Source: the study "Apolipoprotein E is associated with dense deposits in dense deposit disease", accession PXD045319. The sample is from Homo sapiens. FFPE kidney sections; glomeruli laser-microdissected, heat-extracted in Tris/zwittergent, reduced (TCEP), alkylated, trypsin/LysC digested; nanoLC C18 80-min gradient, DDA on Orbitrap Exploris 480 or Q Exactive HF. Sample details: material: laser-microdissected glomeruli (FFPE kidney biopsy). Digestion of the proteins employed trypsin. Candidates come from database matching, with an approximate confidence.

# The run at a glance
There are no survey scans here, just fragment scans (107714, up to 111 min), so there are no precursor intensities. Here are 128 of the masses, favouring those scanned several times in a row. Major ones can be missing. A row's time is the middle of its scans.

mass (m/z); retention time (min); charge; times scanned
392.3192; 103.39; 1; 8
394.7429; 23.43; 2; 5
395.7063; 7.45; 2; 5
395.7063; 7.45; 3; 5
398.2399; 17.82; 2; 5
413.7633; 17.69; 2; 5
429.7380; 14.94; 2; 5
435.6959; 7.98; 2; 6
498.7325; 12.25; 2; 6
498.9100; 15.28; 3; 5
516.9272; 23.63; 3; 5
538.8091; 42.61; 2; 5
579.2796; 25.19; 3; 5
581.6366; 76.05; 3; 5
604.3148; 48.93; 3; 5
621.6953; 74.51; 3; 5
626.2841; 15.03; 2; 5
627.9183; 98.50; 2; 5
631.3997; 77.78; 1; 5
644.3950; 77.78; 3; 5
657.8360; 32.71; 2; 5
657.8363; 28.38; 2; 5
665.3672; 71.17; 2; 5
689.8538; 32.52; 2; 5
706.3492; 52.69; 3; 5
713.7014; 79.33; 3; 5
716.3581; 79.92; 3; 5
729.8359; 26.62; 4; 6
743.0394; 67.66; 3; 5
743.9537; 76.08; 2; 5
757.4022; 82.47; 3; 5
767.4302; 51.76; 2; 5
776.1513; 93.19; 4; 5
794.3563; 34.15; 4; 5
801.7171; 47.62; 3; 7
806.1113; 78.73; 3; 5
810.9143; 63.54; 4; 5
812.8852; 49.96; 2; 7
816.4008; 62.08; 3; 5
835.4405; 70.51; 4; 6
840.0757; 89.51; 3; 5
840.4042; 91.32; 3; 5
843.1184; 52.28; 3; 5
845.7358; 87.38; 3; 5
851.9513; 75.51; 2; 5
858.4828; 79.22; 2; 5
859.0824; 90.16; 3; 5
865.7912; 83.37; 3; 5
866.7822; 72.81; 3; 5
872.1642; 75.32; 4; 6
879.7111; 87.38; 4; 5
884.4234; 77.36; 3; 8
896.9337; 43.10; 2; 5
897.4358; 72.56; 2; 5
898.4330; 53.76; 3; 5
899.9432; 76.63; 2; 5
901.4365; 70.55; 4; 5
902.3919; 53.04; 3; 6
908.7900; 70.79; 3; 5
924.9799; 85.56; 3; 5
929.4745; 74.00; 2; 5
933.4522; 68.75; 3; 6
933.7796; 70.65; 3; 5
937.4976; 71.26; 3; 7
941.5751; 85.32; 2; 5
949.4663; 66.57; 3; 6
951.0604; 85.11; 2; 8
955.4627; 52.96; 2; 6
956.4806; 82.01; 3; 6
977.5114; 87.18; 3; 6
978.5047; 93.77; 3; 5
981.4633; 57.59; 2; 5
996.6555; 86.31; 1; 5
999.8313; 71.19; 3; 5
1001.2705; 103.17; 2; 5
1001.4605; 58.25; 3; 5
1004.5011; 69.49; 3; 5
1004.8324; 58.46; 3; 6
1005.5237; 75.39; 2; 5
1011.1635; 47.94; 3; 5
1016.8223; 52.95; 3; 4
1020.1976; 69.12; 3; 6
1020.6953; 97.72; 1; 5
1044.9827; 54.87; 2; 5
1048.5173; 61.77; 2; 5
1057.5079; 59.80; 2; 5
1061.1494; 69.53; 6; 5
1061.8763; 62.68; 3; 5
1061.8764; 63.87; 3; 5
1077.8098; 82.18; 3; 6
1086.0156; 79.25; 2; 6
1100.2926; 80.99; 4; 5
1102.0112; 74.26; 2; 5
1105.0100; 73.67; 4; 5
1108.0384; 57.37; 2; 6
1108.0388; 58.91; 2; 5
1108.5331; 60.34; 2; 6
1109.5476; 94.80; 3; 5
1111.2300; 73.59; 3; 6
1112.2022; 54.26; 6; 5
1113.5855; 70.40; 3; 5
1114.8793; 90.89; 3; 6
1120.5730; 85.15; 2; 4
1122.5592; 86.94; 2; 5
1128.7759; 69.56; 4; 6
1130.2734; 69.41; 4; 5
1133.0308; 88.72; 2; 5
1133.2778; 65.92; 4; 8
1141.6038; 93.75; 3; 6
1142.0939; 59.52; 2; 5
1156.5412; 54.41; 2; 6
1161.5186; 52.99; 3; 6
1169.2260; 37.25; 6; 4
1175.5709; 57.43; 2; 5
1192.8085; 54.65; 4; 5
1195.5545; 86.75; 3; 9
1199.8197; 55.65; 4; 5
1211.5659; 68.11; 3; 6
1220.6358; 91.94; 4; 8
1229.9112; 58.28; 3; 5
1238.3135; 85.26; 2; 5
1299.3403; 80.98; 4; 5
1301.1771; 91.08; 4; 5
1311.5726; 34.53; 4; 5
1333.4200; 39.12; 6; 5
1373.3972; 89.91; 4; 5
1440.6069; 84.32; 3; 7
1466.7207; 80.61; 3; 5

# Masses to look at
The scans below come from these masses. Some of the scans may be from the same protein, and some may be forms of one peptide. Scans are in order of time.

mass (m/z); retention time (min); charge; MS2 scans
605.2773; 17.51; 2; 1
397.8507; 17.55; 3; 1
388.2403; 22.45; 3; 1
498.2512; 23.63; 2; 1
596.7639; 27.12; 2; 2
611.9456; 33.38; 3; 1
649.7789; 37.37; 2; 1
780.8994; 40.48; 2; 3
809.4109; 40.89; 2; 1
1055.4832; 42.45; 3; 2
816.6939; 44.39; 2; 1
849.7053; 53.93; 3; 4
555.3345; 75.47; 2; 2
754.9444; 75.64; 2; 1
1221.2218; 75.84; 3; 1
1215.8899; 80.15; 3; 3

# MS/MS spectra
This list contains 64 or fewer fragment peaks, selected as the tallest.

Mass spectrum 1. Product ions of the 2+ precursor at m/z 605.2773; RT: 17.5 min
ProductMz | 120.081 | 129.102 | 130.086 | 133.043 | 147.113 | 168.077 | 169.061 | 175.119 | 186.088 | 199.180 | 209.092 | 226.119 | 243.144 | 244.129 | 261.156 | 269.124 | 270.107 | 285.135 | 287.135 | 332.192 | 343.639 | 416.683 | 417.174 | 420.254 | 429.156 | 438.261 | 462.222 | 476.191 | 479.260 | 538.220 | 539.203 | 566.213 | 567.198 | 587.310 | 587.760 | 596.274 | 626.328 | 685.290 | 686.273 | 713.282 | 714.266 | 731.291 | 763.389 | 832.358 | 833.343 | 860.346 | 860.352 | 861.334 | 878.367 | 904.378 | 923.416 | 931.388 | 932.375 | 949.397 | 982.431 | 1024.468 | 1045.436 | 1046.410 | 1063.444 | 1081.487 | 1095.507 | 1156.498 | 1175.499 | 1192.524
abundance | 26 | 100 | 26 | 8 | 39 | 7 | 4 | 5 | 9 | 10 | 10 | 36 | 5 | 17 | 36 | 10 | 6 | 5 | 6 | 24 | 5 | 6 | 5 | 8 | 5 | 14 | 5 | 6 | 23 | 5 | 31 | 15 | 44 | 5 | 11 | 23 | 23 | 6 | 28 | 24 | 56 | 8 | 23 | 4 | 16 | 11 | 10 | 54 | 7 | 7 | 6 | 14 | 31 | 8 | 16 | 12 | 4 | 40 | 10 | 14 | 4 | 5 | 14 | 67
Peaks accounted for: 129.102 is y1-H2O, 714.266 is b6-NH3, 861.334 is b7-NH3, 567.198 is b5-NH3, 1046.410 is b9-NH3, 147.113 is y1, 261.156 is y2, 932.375 is b8-NH3, 130.086 is y1-NH3, 120.081 is immonium F, 332.192 is y3, 713.282 is b6-H2O, 763.389 is y6, 626.328 is y5, 479.260 is y4, 596.274 is precursor-H2O++, 244.129 is y2-NH3, 566.213 is b5-H2O, 1081.487 is y9, 931.388 is b8-H2O, 1024.468 is y8, 1063.444 is b9, 860.352 is b7-H2O, 269.124 is b3-H2O, 186.088 is b2, 133.043 is immonium C(cam), 731.291 is b6, 949.397 is b8, 878.367 is b7, 168.077 is b2-H2O, 287.135 is b3, 270.107 is b3-NH3, 923.416 is y7, 285.135 is HF internal, 429.156 is b4-H2O, 243.144 is y2-H2O, 169.061 is b2-NH3, 1045.436 is b9-H2O
Call: QGTC[Carbamidomethyl]HFFANK
Match confidence: 99%

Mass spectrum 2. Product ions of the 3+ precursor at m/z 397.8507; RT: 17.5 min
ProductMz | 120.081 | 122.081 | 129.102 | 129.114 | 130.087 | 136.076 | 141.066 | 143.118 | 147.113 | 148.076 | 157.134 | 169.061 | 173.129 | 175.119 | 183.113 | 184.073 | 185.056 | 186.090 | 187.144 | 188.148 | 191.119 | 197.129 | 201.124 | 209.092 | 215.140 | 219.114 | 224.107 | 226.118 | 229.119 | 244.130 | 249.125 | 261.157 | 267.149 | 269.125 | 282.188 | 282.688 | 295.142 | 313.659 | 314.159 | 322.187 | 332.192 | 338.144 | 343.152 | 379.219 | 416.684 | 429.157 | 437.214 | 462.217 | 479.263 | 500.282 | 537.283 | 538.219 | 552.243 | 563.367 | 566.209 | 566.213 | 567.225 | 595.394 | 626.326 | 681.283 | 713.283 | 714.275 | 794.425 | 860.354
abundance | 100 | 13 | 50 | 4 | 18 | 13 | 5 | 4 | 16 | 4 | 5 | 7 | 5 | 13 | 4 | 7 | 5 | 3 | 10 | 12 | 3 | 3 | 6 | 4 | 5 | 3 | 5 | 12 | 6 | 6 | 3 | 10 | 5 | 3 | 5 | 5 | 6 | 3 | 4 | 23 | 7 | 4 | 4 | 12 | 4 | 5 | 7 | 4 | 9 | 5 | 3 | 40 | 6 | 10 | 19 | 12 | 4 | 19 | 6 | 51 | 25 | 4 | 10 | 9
Against scan 1, the neutral mass is about 18.01 Da lighter. Recurring here: scan 1's b2, y1, y2, y3, y4 and y5. Shifted by that mass: that scan's b3 to 269.125, b6 to 713.283, b7 to 860.354.
Peaks accounted for: 120.081 is immonium F, 129.102 is y1-H2O, 538.219 is a5, 713.283 is b6, 130.087 is y1-NH3, 147.113 is y1, 566.213 is b5, 261.157 is y2, 479.263 is y4, 860.354 is b7, 169.061 is b2-NH3, 332.192 is y3, 626.326 is y5, 244.130 is y2-NH3, 429.157 is b4, 462.217 is y7++, 269.125 is b3, 186.090 is b2
Call: QGT[Dehydrated]C[Carbamidomethyl]HFFANK
Match confidence: 90%

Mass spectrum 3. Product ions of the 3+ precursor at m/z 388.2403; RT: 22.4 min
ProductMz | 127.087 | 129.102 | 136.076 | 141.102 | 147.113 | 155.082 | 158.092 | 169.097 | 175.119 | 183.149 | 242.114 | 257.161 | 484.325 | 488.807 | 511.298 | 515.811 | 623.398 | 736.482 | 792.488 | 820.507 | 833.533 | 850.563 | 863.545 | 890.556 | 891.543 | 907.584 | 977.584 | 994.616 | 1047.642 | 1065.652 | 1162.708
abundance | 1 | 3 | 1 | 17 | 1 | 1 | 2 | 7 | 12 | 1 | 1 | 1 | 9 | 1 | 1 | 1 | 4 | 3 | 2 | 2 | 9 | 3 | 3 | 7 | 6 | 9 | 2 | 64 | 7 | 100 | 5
Peaks accounted for: 1065.652 is y10, 994.616 is y9, 141.102 is a2, 175.119 is y1, 833.533 is y7-NH3, 484.325 is y4, 907.584 is y8, 890.556 is y8-NH3, 1047.642 is y10-H2O, 169.097 is b2, 1162.708 is precursor, 623.398 is y5-NH3, 850.563 is y7, 736.482 is y6-NH3, 158.092 is y1-NH3, 977.584 is y9-NH3, 257.161 is y2-NH3, 127.087 is GP-CO internal, 488.807 is y9-H2O++, 155.082 is GP internal, 242.114 is SGP internal
Call: PASGPIRPIVR
Match confidence: 99%

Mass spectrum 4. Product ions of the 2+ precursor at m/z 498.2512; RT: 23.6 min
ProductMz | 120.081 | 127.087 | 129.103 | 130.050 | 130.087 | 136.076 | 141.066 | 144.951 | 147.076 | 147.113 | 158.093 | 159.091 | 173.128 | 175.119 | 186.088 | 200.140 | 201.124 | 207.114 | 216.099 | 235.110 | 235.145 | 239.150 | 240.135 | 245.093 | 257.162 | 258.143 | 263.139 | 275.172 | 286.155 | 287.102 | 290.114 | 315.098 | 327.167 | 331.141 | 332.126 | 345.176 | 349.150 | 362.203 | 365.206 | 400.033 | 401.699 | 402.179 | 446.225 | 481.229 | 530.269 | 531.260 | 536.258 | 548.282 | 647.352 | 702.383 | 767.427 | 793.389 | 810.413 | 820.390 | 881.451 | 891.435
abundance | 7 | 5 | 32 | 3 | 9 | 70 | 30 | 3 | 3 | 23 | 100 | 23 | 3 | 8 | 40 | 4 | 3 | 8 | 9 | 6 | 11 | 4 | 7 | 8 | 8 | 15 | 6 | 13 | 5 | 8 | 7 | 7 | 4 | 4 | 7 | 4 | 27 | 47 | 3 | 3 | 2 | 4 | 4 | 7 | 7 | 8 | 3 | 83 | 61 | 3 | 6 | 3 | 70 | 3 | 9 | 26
Peaks accounted for: 158.093 is a2, 548.282 is y4, 136.076 is immonium Y, 810.413 is y6, 647.352 is y5, 362.203 is y3, 186.088 is b2, 129.103 is y1-H2O, 349.150 is b3, 147.113 is y1, 159.091 is immonium W, 258.143 is y2-NH3, 275.172 is y2, 235.145 is YV-CO internal, 130.087 is y1-NH3, 881.451 is y7, 216.099 is SQ internal, 531.260 is y4-NH3, 257.162 is y2-H2O, 530.269 is y4-H2O, 332.126 is b3-NH3, 263.139 is YV internal, 286.155 is VW internal, 331.141 is b3-H2O, 402.179 is WSQ internal, 345.176 is y3-NH3, 793.389 is y6-NH3
Call: NAYVWSQK
Match confidence: 99%

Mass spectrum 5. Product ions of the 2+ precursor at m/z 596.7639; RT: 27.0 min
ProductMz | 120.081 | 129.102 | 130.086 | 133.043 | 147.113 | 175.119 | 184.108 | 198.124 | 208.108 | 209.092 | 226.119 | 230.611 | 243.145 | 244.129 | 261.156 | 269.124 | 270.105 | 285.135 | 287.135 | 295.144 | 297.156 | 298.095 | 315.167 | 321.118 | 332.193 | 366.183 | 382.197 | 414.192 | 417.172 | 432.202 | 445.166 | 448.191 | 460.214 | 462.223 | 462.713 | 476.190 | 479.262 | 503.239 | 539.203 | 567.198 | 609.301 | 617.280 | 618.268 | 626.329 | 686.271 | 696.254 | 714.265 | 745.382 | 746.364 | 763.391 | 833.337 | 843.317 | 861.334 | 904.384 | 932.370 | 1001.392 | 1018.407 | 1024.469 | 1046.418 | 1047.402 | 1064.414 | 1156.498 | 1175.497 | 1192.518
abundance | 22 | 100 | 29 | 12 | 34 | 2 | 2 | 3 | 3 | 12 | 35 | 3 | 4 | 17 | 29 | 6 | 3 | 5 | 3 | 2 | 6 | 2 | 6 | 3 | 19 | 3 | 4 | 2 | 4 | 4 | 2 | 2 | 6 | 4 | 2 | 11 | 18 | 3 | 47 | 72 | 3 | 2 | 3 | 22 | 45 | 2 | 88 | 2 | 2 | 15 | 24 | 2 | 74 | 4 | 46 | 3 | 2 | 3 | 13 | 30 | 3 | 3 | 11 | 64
Compared with scan 1, the neutral mass is about 17.03 Da lighter. Shared peaks include scan 1's y1, y2, y3, y4, y5, y6 and y8. Shifted by that mass: scan 1's b3 to 270.105, b6 to 714.265, b7 to 861.334, b8 to 932.370, b9 to 1046.418.
Peaks accounted for: 129.102 is y1-H2O, 714.265 is b6, 861.334 is b7, 567.198 is b5, 1192.518 is precursor, 539.203 is a5, 932.370 is b8, 686.271 is a6, 147.113 is y1, 261.156 is y2, 130.086 is y1-NH3, 833.337 is a7, 626.329 is y5, 120.081 is immonium F, 332.193 is y3, 479.262 is y4, 244.129 is y2-NH3, 763.391 is y6, 1046.418 is b9, 133.043 is immonium C(cam), 315.167 is y3-NH3, 285.135 is HF internal, 382.197 is y6++, 243.145 is y2-H2O, 432.202 is HFF internal, 503.239 is HFFA internal, 270.105 is b3, 1024.469 is y8, 366.183 is FFA internal, 609.301 is y5-NH3, 696.254 is b6-H2O, 298.095 is C[Carbamidomethyl]H internal, 746.364 is y6-NH3, 843.317 is b7-H2O, 445.166 is C[Carbamidomethyl]HF internal, 295.144 is FF internal
Call: [Gln->pyro-Glu]-QGTC[Carbamidomethyl]HFFANK
Match confidence: 99%

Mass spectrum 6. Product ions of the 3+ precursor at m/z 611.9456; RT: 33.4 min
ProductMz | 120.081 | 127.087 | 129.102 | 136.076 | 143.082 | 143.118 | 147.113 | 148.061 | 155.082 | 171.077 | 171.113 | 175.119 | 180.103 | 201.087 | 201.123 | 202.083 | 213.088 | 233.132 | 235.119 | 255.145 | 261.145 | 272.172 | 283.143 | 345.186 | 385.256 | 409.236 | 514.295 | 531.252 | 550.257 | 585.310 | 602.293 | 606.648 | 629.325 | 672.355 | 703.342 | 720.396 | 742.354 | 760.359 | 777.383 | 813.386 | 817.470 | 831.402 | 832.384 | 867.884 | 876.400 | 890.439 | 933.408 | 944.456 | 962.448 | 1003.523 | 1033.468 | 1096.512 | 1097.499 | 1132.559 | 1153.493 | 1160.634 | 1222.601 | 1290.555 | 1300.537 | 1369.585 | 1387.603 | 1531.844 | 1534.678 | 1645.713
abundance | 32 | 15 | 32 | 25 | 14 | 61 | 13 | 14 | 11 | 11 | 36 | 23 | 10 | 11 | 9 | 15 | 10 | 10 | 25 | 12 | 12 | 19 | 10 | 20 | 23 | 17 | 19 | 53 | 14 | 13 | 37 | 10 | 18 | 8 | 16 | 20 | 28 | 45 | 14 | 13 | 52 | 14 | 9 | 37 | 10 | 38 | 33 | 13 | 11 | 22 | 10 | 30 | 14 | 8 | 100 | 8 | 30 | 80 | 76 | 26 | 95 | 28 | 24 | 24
Peaks accounted for: 1153.493 is y10, 1387.603 is y12, 1290.555 is y11, 143.118 is a2, 867.884 is y15++, 171.113 is b2, 933.408 is y8, 120.081 is immonium F, 1369.585 is y12-H2O, 235.119 is PH internal, 136.076 is immonium Y, 1645.713 is y14-H2O, 1534.678 is y13, 385.256 is y3, 175.119 is y1, 272.172 is y2, 514.295 is y4, 629.325 is y5, 255.145 is y2-NH3, 201.087 is AE internal, 876.400 is y7
Call: VAEFPHGYGSC[Carbamidomethyl]DEIPR
Match confidence: 99%

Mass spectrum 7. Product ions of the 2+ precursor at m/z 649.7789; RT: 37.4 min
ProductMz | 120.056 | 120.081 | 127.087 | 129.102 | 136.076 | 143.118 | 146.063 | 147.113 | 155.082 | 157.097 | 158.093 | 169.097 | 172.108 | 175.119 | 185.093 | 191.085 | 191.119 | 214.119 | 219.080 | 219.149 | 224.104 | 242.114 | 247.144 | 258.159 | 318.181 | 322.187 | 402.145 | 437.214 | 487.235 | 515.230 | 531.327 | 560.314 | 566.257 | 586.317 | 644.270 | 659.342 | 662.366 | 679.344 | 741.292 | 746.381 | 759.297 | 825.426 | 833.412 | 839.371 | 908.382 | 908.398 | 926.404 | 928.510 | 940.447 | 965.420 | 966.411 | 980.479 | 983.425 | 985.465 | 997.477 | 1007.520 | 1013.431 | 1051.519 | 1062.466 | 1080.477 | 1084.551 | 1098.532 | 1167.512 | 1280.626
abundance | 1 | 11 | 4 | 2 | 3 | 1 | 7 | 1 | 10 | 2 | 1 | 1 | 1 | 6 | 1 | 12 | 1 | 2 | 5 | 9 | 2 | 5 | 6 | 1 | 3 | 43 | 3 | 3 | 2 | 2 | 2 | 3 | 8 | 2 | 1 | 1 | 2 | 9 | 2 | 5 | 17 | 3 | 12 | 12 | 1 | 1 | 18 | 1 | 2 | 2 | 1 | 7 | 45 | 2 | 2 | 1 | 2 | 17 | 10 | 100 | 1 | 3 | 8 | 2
Peaks accounted for: 1080.477 is y9, 983.425 is y8, 322.187 is y2, 926.404 is y7, 839.371 is y6, 191.085 is a2, 120.081 is immonium F, 1062.466 is y9-H2O, 155.082 is PG internal, 679.344 is y5, 1167.512 is y10, 566.257 is y4, 175.119 is y1, 242.114 is SPG internal, 219.080 is b2, 127.087 is PG-CO internal, 437.214 is y3, 402.145 is PGSC[Carbamidomethyl] internal, 965.420 is y8-H2O, 157.097 is SP-CO internal, 515.230 is PGSC[Carbamidomethyl]L internal, 224.104 is SPG-H2O internal, 644.270 is PGSC[Carbamidomethyl]LE internal, 908.398 is y7-H2O, 158.093 is y1-NH3, 185.093 is SP internal
Call: MSPGSC[Carbamidomethyl]LEDFR
Match confidence: 99%

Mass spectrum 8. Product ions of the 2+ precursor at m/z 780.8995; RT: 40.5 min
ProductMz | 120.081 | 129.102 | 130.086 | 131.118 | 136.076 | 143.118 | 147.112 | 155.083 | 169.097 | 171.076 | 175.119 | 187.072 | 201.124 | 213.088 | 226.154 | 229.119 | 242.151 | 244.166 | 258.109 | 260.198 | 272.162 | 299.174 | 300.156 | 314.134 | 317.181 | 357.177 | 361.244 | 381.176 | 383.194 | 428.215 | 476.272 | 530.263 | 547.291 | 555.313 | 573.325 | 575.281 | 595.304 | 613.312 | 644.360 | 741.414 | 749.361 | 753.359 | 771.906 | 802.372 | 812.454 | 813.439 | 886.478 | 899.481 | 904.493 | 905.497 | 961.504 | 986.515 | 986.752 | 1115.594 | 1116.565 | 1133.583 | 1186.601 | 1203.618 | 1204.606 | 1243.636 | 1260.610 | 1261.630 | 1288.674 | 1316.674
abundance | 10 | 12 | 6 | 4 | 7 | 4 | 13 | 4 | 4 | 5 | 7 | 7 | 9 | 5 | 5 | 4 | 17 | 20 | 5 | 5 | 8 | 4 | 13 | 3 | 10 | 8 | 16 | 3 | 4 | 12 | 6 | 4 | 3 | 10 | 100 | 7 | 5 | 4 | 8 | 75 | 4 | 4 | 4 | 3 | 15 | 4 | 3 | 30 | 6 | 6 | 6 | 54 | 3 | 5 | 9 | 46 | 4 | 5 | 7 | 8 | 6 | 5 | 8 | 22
Peaks accounted for: 573.325 is y5, 741.414 is y7, 986.515 is y10, 1133.583 is y11, 899.481 is y9, 242.151 is LQ internal, 361.244 is y3, 812.454 is y8, 300.156 is b3, 147.112 is y1, 428.215 is b4, 129.102 is y1-H2O, 555.313 is y5-H2O, 120.081 is immonium F, 201.124 is DL-CO internal, 1116.565 is y11-NH3, 644.360 is y6, 1243.636 is y12-H2O, 357.177 is DLQ internal, 272.162 is a3, 575.281 is b5, 187.072 is b2, 476.272 is y4, 130.086 is y1-NH3, 260.198 is y2, 213.088 is PD internal, 1261.630 is y12, 229.119 is DL internal, 771.906 is precursor-H2O++, 169.097 is AP internal, 547.291 is a5, 802.372 is b8-H2O, 314.134 is PDT internal, 381.176 is PAPD internal
Call: ADLQFSSAPAPDTLK
Match confidence: 99%

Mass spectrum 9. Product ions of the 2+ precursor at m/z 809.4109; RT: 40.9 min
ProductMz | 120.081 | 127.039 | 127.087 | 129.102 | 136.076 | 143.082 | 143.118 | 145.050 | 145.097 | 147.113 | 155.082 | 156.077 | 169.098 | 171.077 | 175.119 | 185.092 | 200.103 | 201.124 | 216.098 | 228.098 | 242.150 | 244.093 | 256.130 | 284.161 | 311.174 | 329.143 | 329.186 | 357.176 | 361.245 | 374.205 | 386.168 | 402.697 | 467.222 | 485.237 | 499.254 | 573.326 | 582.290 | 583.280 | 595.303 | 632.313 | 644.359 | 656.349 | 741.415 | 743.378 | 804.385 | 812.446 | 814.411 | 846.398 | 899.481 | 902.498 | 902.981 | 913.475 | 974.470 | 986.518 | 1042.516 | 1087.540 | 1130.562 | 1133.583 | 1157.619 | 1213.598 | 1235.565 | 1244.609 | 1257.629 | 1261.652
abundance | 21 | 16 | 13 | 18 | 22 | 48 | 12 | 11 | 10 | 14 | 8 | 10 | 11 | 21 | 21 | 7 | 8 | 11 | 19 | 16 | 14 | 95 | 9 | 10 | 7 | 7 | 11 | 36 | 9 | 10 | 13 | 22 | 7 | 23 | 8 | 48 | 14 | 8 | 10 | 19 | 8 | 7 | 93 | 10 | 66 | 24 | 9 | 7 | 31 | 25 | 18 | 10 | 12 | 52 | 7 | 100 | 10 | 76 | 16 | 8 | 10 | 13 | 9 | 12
Relative to scan 8, the neutral mass is about 57.02 Da heavier. Recurring here: scan 8's y5, y6, y7, y8, y9, y10, y11 and y12. Shifted by that mass: that scan's b2 to 244.093, b3 to 357.176, b4 to 485.237, b5 to 632.313.
Peaks accounted for: 244.093 is b2, 741.415 is y7, 1133.583 is y11, 986.518 is y10, 573.326 is y5, 357.176 is b3, 899.481 is y9, 812.446 is y8, 485.237 is b4, 120.081 is immonium F, 216.098 is a2, 632.313 is b5, 129.102 is y1-H2O, 147.113 is y1, 242.150 is LQ internal, 1244.609 is y12-NH3, 974.470 is b9, 1261.652 is y12, 329.186 is a3, 169.098 is AP internal, 256.130 is SAP internal, 361.245 is y3, 644.359 is y6, 467.222 is b4-H2O
Call: [Carbamidomethyl]-ADLQFSSAPAPDTLK
Match confidence: 70%

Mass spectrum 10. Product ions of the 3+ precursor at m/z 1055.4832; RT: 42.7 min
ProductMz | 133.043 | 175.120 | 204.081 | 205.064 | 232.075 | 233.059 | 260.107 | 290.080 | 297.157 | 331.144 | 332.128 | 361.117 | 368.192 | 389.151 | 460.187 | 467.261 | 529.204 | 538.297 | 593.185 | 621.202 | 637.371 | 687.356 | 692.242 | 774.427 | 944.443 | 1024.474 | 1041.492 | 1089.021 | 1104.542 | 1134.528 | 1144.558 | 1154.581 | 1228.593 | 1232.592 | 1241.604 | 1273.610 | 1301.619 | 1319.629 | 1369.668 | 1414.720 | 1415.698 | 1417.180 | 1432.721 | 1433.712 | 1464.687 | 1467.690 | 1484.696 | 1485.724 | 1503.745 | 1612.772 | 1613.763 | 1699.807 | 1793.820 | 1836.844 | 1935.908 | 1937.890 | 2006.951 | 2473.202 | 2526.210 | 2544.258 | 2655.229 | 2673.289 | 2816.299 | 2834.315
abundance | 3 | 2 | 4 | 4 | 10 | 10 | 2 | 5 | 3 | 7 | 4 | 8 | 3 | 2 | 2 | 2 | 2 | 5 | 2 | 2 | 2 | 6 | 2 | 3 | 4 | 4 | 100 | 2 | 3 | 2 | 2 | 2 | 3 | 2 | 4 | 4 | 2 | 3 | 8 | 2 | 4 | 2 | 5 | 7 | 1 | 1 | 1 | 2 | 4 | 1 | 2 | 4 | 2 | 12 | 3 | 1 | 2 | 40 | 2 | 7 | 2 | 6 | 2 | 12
Peaks accounted for: no ion series assigned
Call: unidentified

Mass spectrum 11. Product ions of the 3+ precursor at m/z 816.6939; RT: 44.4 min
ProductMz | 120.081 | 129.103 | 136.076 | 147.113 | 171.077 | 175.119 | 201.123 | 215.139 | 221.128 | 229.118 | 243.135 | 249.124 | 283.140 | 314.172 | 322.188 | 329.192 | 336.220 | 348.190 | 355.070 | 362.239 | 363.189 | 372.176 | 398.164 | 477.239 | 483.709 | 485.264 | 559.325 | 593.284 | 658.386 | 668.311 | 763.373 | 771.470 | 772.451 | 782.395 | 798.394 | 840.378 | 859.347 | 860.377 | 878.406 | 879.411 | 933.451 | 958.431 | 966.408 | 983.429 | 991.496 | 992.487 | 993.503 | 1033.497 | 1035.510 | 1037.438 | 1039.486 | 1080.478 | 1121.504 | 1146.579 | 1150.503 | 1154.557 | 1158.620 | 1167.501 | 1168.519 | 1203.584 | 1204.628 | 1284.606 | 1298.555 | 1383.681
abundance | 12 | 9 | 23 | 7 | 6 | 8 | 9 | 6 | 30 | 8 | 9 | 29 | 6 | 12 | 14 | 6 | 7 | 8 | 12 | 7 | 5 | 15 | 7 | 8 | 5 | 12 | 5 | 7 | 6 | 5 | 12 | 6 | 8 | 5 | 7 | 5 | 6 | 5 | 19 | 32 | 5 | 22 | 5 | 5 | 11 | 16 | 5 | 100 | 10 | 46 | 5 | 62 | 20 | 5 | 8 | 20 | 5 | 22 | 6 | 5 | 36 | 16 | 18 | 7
Relative to scan 7, the neutral mass is about 1149.52 Da heavier. Shared peaks include that scan's y1, y2, y8, y9 and y10.
Peaks accounted for: 1080.478 is y9, 1037.438 is b12, 1167.501 is y10, 1298.555 is y11, 322.188 is y2, 120.081 is immonium F, 175.119 is y1, 966.408 is b11, 983.429 is y8, 483.709 is b11++
Call: HTGAGDQGGGQALMSPGSC[Carbamidomethyl]LEDFR
Match confidence: 90%

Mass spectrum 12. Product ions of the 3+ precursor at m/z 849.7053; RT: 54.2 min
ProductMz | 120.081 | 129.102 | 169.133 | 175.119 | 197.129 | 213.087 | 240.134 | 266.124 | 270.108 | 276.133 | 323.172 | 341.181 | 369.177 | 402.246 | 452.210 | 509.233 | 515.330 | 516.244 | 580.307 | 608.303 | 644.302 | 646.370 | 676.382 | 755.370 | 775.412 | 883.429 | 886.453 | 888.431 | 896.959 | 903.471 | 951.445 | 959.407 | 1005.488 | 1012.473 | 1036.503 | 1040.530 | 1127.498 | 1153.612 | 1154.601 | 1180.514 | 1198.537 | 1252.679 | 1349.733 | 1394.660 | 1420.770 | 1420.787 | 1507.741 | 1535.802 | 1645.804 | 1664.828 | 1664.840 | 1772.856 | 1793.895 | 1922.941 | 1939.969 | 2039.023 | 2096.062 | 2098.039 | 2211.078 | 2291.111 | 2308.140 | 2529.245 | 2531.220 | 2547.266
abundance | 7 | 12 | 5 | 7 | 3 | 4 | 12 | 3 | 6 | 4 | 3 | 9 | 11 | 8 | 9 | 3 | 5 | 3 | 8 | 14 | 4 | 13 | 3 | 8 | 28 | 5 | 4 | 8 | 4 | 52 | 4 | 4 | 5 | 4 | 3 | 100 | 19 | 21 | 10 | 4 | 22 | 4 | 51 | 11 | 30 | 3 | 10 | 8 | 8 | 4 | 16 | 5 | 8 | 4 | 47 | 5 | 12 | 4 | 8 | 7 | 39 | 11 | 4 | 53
Peaks accounted for: no ion series assigned
Call: not identified

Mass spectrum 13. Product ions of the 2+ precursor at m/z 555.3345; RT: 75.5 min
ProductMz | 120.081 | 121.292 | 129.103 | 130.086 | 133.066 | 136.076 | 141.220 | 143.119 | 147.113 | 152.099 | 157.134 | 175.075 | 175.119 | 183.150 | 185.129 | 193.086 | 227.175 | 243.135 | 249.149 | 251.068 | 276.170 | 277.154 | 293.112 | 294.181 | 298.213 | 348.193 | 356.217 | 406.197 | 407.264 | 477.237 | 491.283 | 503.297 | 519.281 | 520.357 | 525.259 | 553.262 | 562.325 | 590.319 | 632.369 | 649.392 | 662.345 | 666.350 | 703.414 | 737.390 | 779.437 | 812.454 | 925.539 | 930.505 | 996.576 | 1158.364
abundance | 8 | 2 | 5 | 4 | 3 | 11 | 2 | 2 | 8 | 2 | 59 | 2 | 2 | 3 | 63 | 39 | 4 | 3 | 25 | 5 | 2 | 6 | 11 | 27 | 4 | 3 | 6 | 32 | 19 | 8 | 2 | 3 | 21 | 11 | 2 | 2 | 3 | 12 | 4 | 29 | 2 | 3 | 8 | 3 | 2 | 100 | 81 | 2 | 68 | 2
Peaks accounted for: 812.454 is y6, 925.539 is y7, 996.576 is y8, 185.129 is b2, 157.134 is a2, 406.197 is IYE internal, 649.392 is y5, 294.181 is y2, 519.281 is IYEL internal, 407.264 is y3, 590.319 is b5, 293.112 is YE internal, 136.076 is immonium Y, 477.237 is AIYE internal, 120.081 is immonium F, 147.113 is y1, 356.217 is ELL internal, 277.154 is y2-NH3, 129.103 is y1-H2O, 130.086 is y1-NH3, 632.369 is y5-NH3, 227.175 is LL internal, 298.213 is b3, 562.325 is a5, 243.135 is EL internal, 348.193 is AIY internal, 276.170 is y2-H2O
Call: IAIYELLFK
Match confidence: 99%

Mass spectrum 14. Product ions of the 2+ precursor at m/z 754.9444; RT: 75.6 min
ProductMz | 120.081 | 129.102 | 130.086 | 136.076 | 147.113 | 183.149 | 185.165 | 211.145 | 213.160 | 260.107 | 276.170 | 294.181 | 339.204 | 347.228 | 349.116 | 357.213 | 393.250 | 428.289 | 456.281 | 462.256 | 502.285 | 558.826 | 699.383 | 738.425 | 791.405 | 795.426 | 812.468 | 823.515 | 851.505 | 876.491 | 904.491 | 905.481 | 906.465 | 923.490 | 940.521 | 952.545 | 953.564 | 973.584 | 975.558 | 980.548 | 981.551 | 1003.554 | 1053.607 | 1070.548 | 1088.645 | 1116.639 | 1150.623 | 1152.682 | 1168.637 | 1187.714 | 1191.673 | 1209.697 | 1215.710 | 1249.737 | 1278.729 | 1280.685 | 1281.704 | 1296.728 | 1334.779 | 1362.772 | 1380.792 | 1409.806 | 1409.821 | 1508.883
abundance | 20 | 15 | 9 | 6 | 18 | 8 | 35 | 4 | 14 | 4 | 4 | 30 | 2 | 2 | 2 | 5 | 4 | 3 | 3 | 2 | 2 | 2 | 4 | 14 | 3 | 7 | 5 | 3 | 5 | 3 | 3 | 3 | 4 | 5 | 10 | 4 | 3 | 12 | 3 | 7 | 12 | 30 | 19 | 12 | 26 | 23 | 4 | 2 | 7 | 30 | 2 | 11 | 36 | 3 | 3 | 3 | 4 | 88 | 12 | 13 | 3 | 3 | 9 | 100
Peaks accounted for: 1508.883 is precursor, 1215.710 is b10, 1187.714 is a10, 294.181 is y2, 120.081 is immonium F, 147.113 is y1, 129.102 is y1-H2O, 1362.772 is b11, 1334.779 is a11, 130.086 is y1-NH3, 795.426 is y6-NH3, 136.076 is immonium Y, 276.170 is y2-H2O, 1380.792 is y11
Call: KN[Deamidated]RIAIYELLFK
Match confidence: 50%

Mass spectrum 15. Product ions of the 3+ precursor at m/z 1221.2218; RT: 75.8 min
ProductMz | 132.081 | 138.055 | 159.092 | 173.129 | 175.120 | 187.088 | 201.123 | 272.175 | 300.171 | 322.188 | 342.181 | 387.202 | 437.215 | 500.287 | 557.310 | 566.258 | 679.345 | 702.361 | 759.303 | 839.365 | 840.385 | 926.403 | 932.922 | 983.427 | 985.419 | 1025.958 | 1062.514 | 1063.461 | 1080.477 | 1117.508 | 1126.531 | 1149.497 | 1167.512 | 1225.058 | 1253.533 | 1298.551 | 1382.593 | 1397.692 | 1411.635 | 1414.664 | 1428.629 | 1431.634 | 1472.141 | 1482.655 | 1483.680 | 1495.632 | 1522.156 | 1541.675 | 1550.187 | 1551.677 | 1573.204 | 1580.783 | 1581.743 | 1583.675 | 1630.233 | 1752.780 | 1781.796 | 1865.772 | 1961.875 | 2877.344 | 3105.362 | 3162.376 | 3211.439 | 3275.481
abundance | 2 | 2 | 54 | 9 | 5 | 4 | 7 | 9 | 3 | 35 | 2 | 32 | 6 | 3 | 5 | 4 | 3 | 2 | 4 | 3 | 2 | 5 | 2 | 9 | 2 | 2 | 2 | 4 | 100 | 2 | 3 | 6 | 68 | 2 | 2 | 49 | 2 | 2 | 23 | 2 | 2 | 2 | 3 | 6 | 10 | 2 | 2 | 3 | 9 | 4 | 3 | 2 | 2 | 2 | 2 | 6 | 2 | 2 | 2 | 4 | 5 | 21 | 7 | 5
Relative to scan 11, this peptide measures about 1213.58 Da heavier. Shared peaks include that scan's y1, y2, y8, y9, y10 and y11.
Peaks accounted for: 1080.477 is y9, 1167.512 is y10, 159.092 is immonium W, 1298.551 is y11, 322.188 is y2, 387.202 is b3, 1411.635 is y12, 3162.376 is y30, 983.427 is y8, 173.129 is a2, 272.175 is LW-CO internal, 201.123 is b2, 437.215 is y3, 1149.497 is y10-H2O, 557.310 is b5, 3275.481 is y31, 3105.362 is y29, 926.403 is y7, 175.120 is y1, 566.258 is y4, 1063.461 is y9-NH3, 839.365 is y6, 300.171 is LW internal, 500.287 is b4, 679.345 is y5, 1781.796 is y17, 702.361 is b6-H2O, 1117.508 is b22-NH3++
Call: SLWIGYSFLM[Oxidation]HTGAGDQGGGQALMSPGSC[Carbamidomethyl]LEDFR
Match confidence: 99%

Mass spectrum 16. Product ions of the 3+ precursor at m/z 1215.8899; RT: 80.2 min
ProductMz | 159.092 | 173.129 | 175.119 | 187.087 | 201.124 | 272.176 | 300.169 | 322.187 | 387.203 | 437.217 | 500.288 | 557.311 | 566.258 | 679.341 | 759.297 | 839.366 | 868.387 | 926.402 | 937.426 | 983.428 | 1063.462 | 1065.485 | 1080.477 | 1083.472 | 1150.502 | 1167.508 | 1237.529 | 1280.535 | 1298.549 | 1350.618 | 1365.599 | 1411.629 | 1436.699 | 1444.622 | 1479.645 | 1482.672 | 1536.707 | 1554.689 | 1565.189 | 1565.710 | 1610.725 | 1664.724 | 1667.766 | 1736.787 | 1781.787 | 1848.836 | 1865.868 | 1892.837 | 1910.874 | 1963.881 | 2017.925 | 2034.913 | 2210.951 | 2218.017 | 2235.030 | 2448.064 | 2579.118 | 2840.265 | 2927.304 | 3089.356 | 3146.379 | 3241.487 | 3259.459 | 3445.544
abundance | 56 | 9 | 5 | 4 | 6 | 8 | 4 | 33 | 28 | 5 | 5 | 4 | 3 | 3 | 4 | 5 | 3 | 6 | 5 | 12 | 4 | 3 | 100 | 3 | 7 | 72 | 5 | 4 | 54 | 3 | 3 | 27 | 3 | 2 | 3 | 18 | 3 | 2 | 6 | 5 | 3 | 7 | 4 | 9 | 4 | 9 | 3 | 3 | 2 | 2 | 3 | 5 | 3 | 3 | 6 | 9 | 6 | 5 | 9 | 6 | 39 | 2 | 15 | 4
Relative to scan 15, the neutral mass is about 16.00 Da lighter. Shared peaks include that scan's y6, y7, y8, y9, y10, y11, y12 and y17. Moved by the same mass: that scan's y29 to 3089.356, y30 to 3146.379, y31 to 3259.459.
Peaks accounted for: 1080.477 is y9, 1167.508 is y10, 159.092 is immonium W, 1298.549 is y11, 3146.379 is y30, 322.187 is y2, 387.203 is b3, 1411.629 is y12, 1482.672 is y13, 3259.459 is y31, 983.428 is y8, 173.129 is a2, 2448.064 is y24, 272.176 is LW-CO internal, 2235.030 is b22, 3089.356 is y29, 201.124 is b2, 1565.189 is y30-NH3++, 2579.118 is y25, 926.402 is y7, 839.366 is y6, 437.217 is y3, 175.119 is y1, 500.288 is b4, 1781.787 is y17, 300.169 is LW internal, 557.311 is b5, 1667.766 is y15, 3445.544 is y32, 1280.535 is y11-H2O, 1063.462 is y9-NH3, 679.341 is y5, 2218.017 is b22-NH3, 1610.725 is y14, 566.258 is y4, 1436.699 is b12, 2017.925 is b20-H2O, 1892.837 is y18-NH3
Call: SLWIGYSFLMHTGAGDQGGGQALMSPGSC[Carbamidomethyl]LEDFR
Match confidence: 99%

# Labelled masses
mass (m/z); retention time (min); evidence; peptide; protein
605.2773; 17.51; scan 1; QGTC[Carbamidomethyl]HFFANK; COL4A4
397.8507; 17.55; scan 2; QGT[Dehydrated]C[Carbamidomethyl]HFFANK; COL4A4
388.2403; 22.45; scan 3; PASGPIRPIVR; RPL13
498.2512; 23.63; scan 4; NAYVWSQK; ARPC1A
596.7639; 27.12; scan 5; [Gln->pyro-Glu]-QGTC[Carbamidomethyl]HFFANK; COL4A4
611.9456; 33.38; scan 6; VAEFPHGYGSC[Carbamidomethyl]DEIPR; PXDN
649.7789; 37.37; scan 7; MSPGSC[Carbamidomethyl]LEDFR; COL4A4
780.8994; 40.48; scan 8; ADLQFSSAPAPDTLK; COL4A4
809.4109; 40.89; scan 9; [Carbamidomethyl]-ADLQFSSAPAPDTLK (uncertain); COL4A4, if the peptide is right
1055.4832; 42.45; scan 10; unassigned; -
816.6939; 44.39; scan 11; HTGAGDQGGGQALMSPGSC[Carbamidomethyl]LEDFR; COL4A4
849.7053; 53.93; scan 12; unassigned; -
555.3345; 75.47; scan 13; IAIYELLFK; RPS10
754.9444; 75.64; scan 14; KN[Deamidated]RIAIYELLFK (uncertain); RPS10, if the peptide is right
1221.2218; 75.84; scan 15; SLWIGYSFLM[Oxidation]HTGAGDQGGGQALMSPGSC[Carbamidomethyl]LEDFR; COL4A4
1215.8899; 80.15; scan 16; SLWIGYSFLMHTGAGDQGGGQALMSPGSC[Carbamidomethyl]LEDFR; COL4A4

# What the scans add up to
- Scans 1, 2, 5, 7, 8, 11, 15 and 16: 5 peptides of Collagen alpha-4(IV) chain (COL4A4, P53420). These scans cover residues 1594-1627, 1638-1647 and 1657-1671 of its 1690 residues. Scan 9 may belong here too.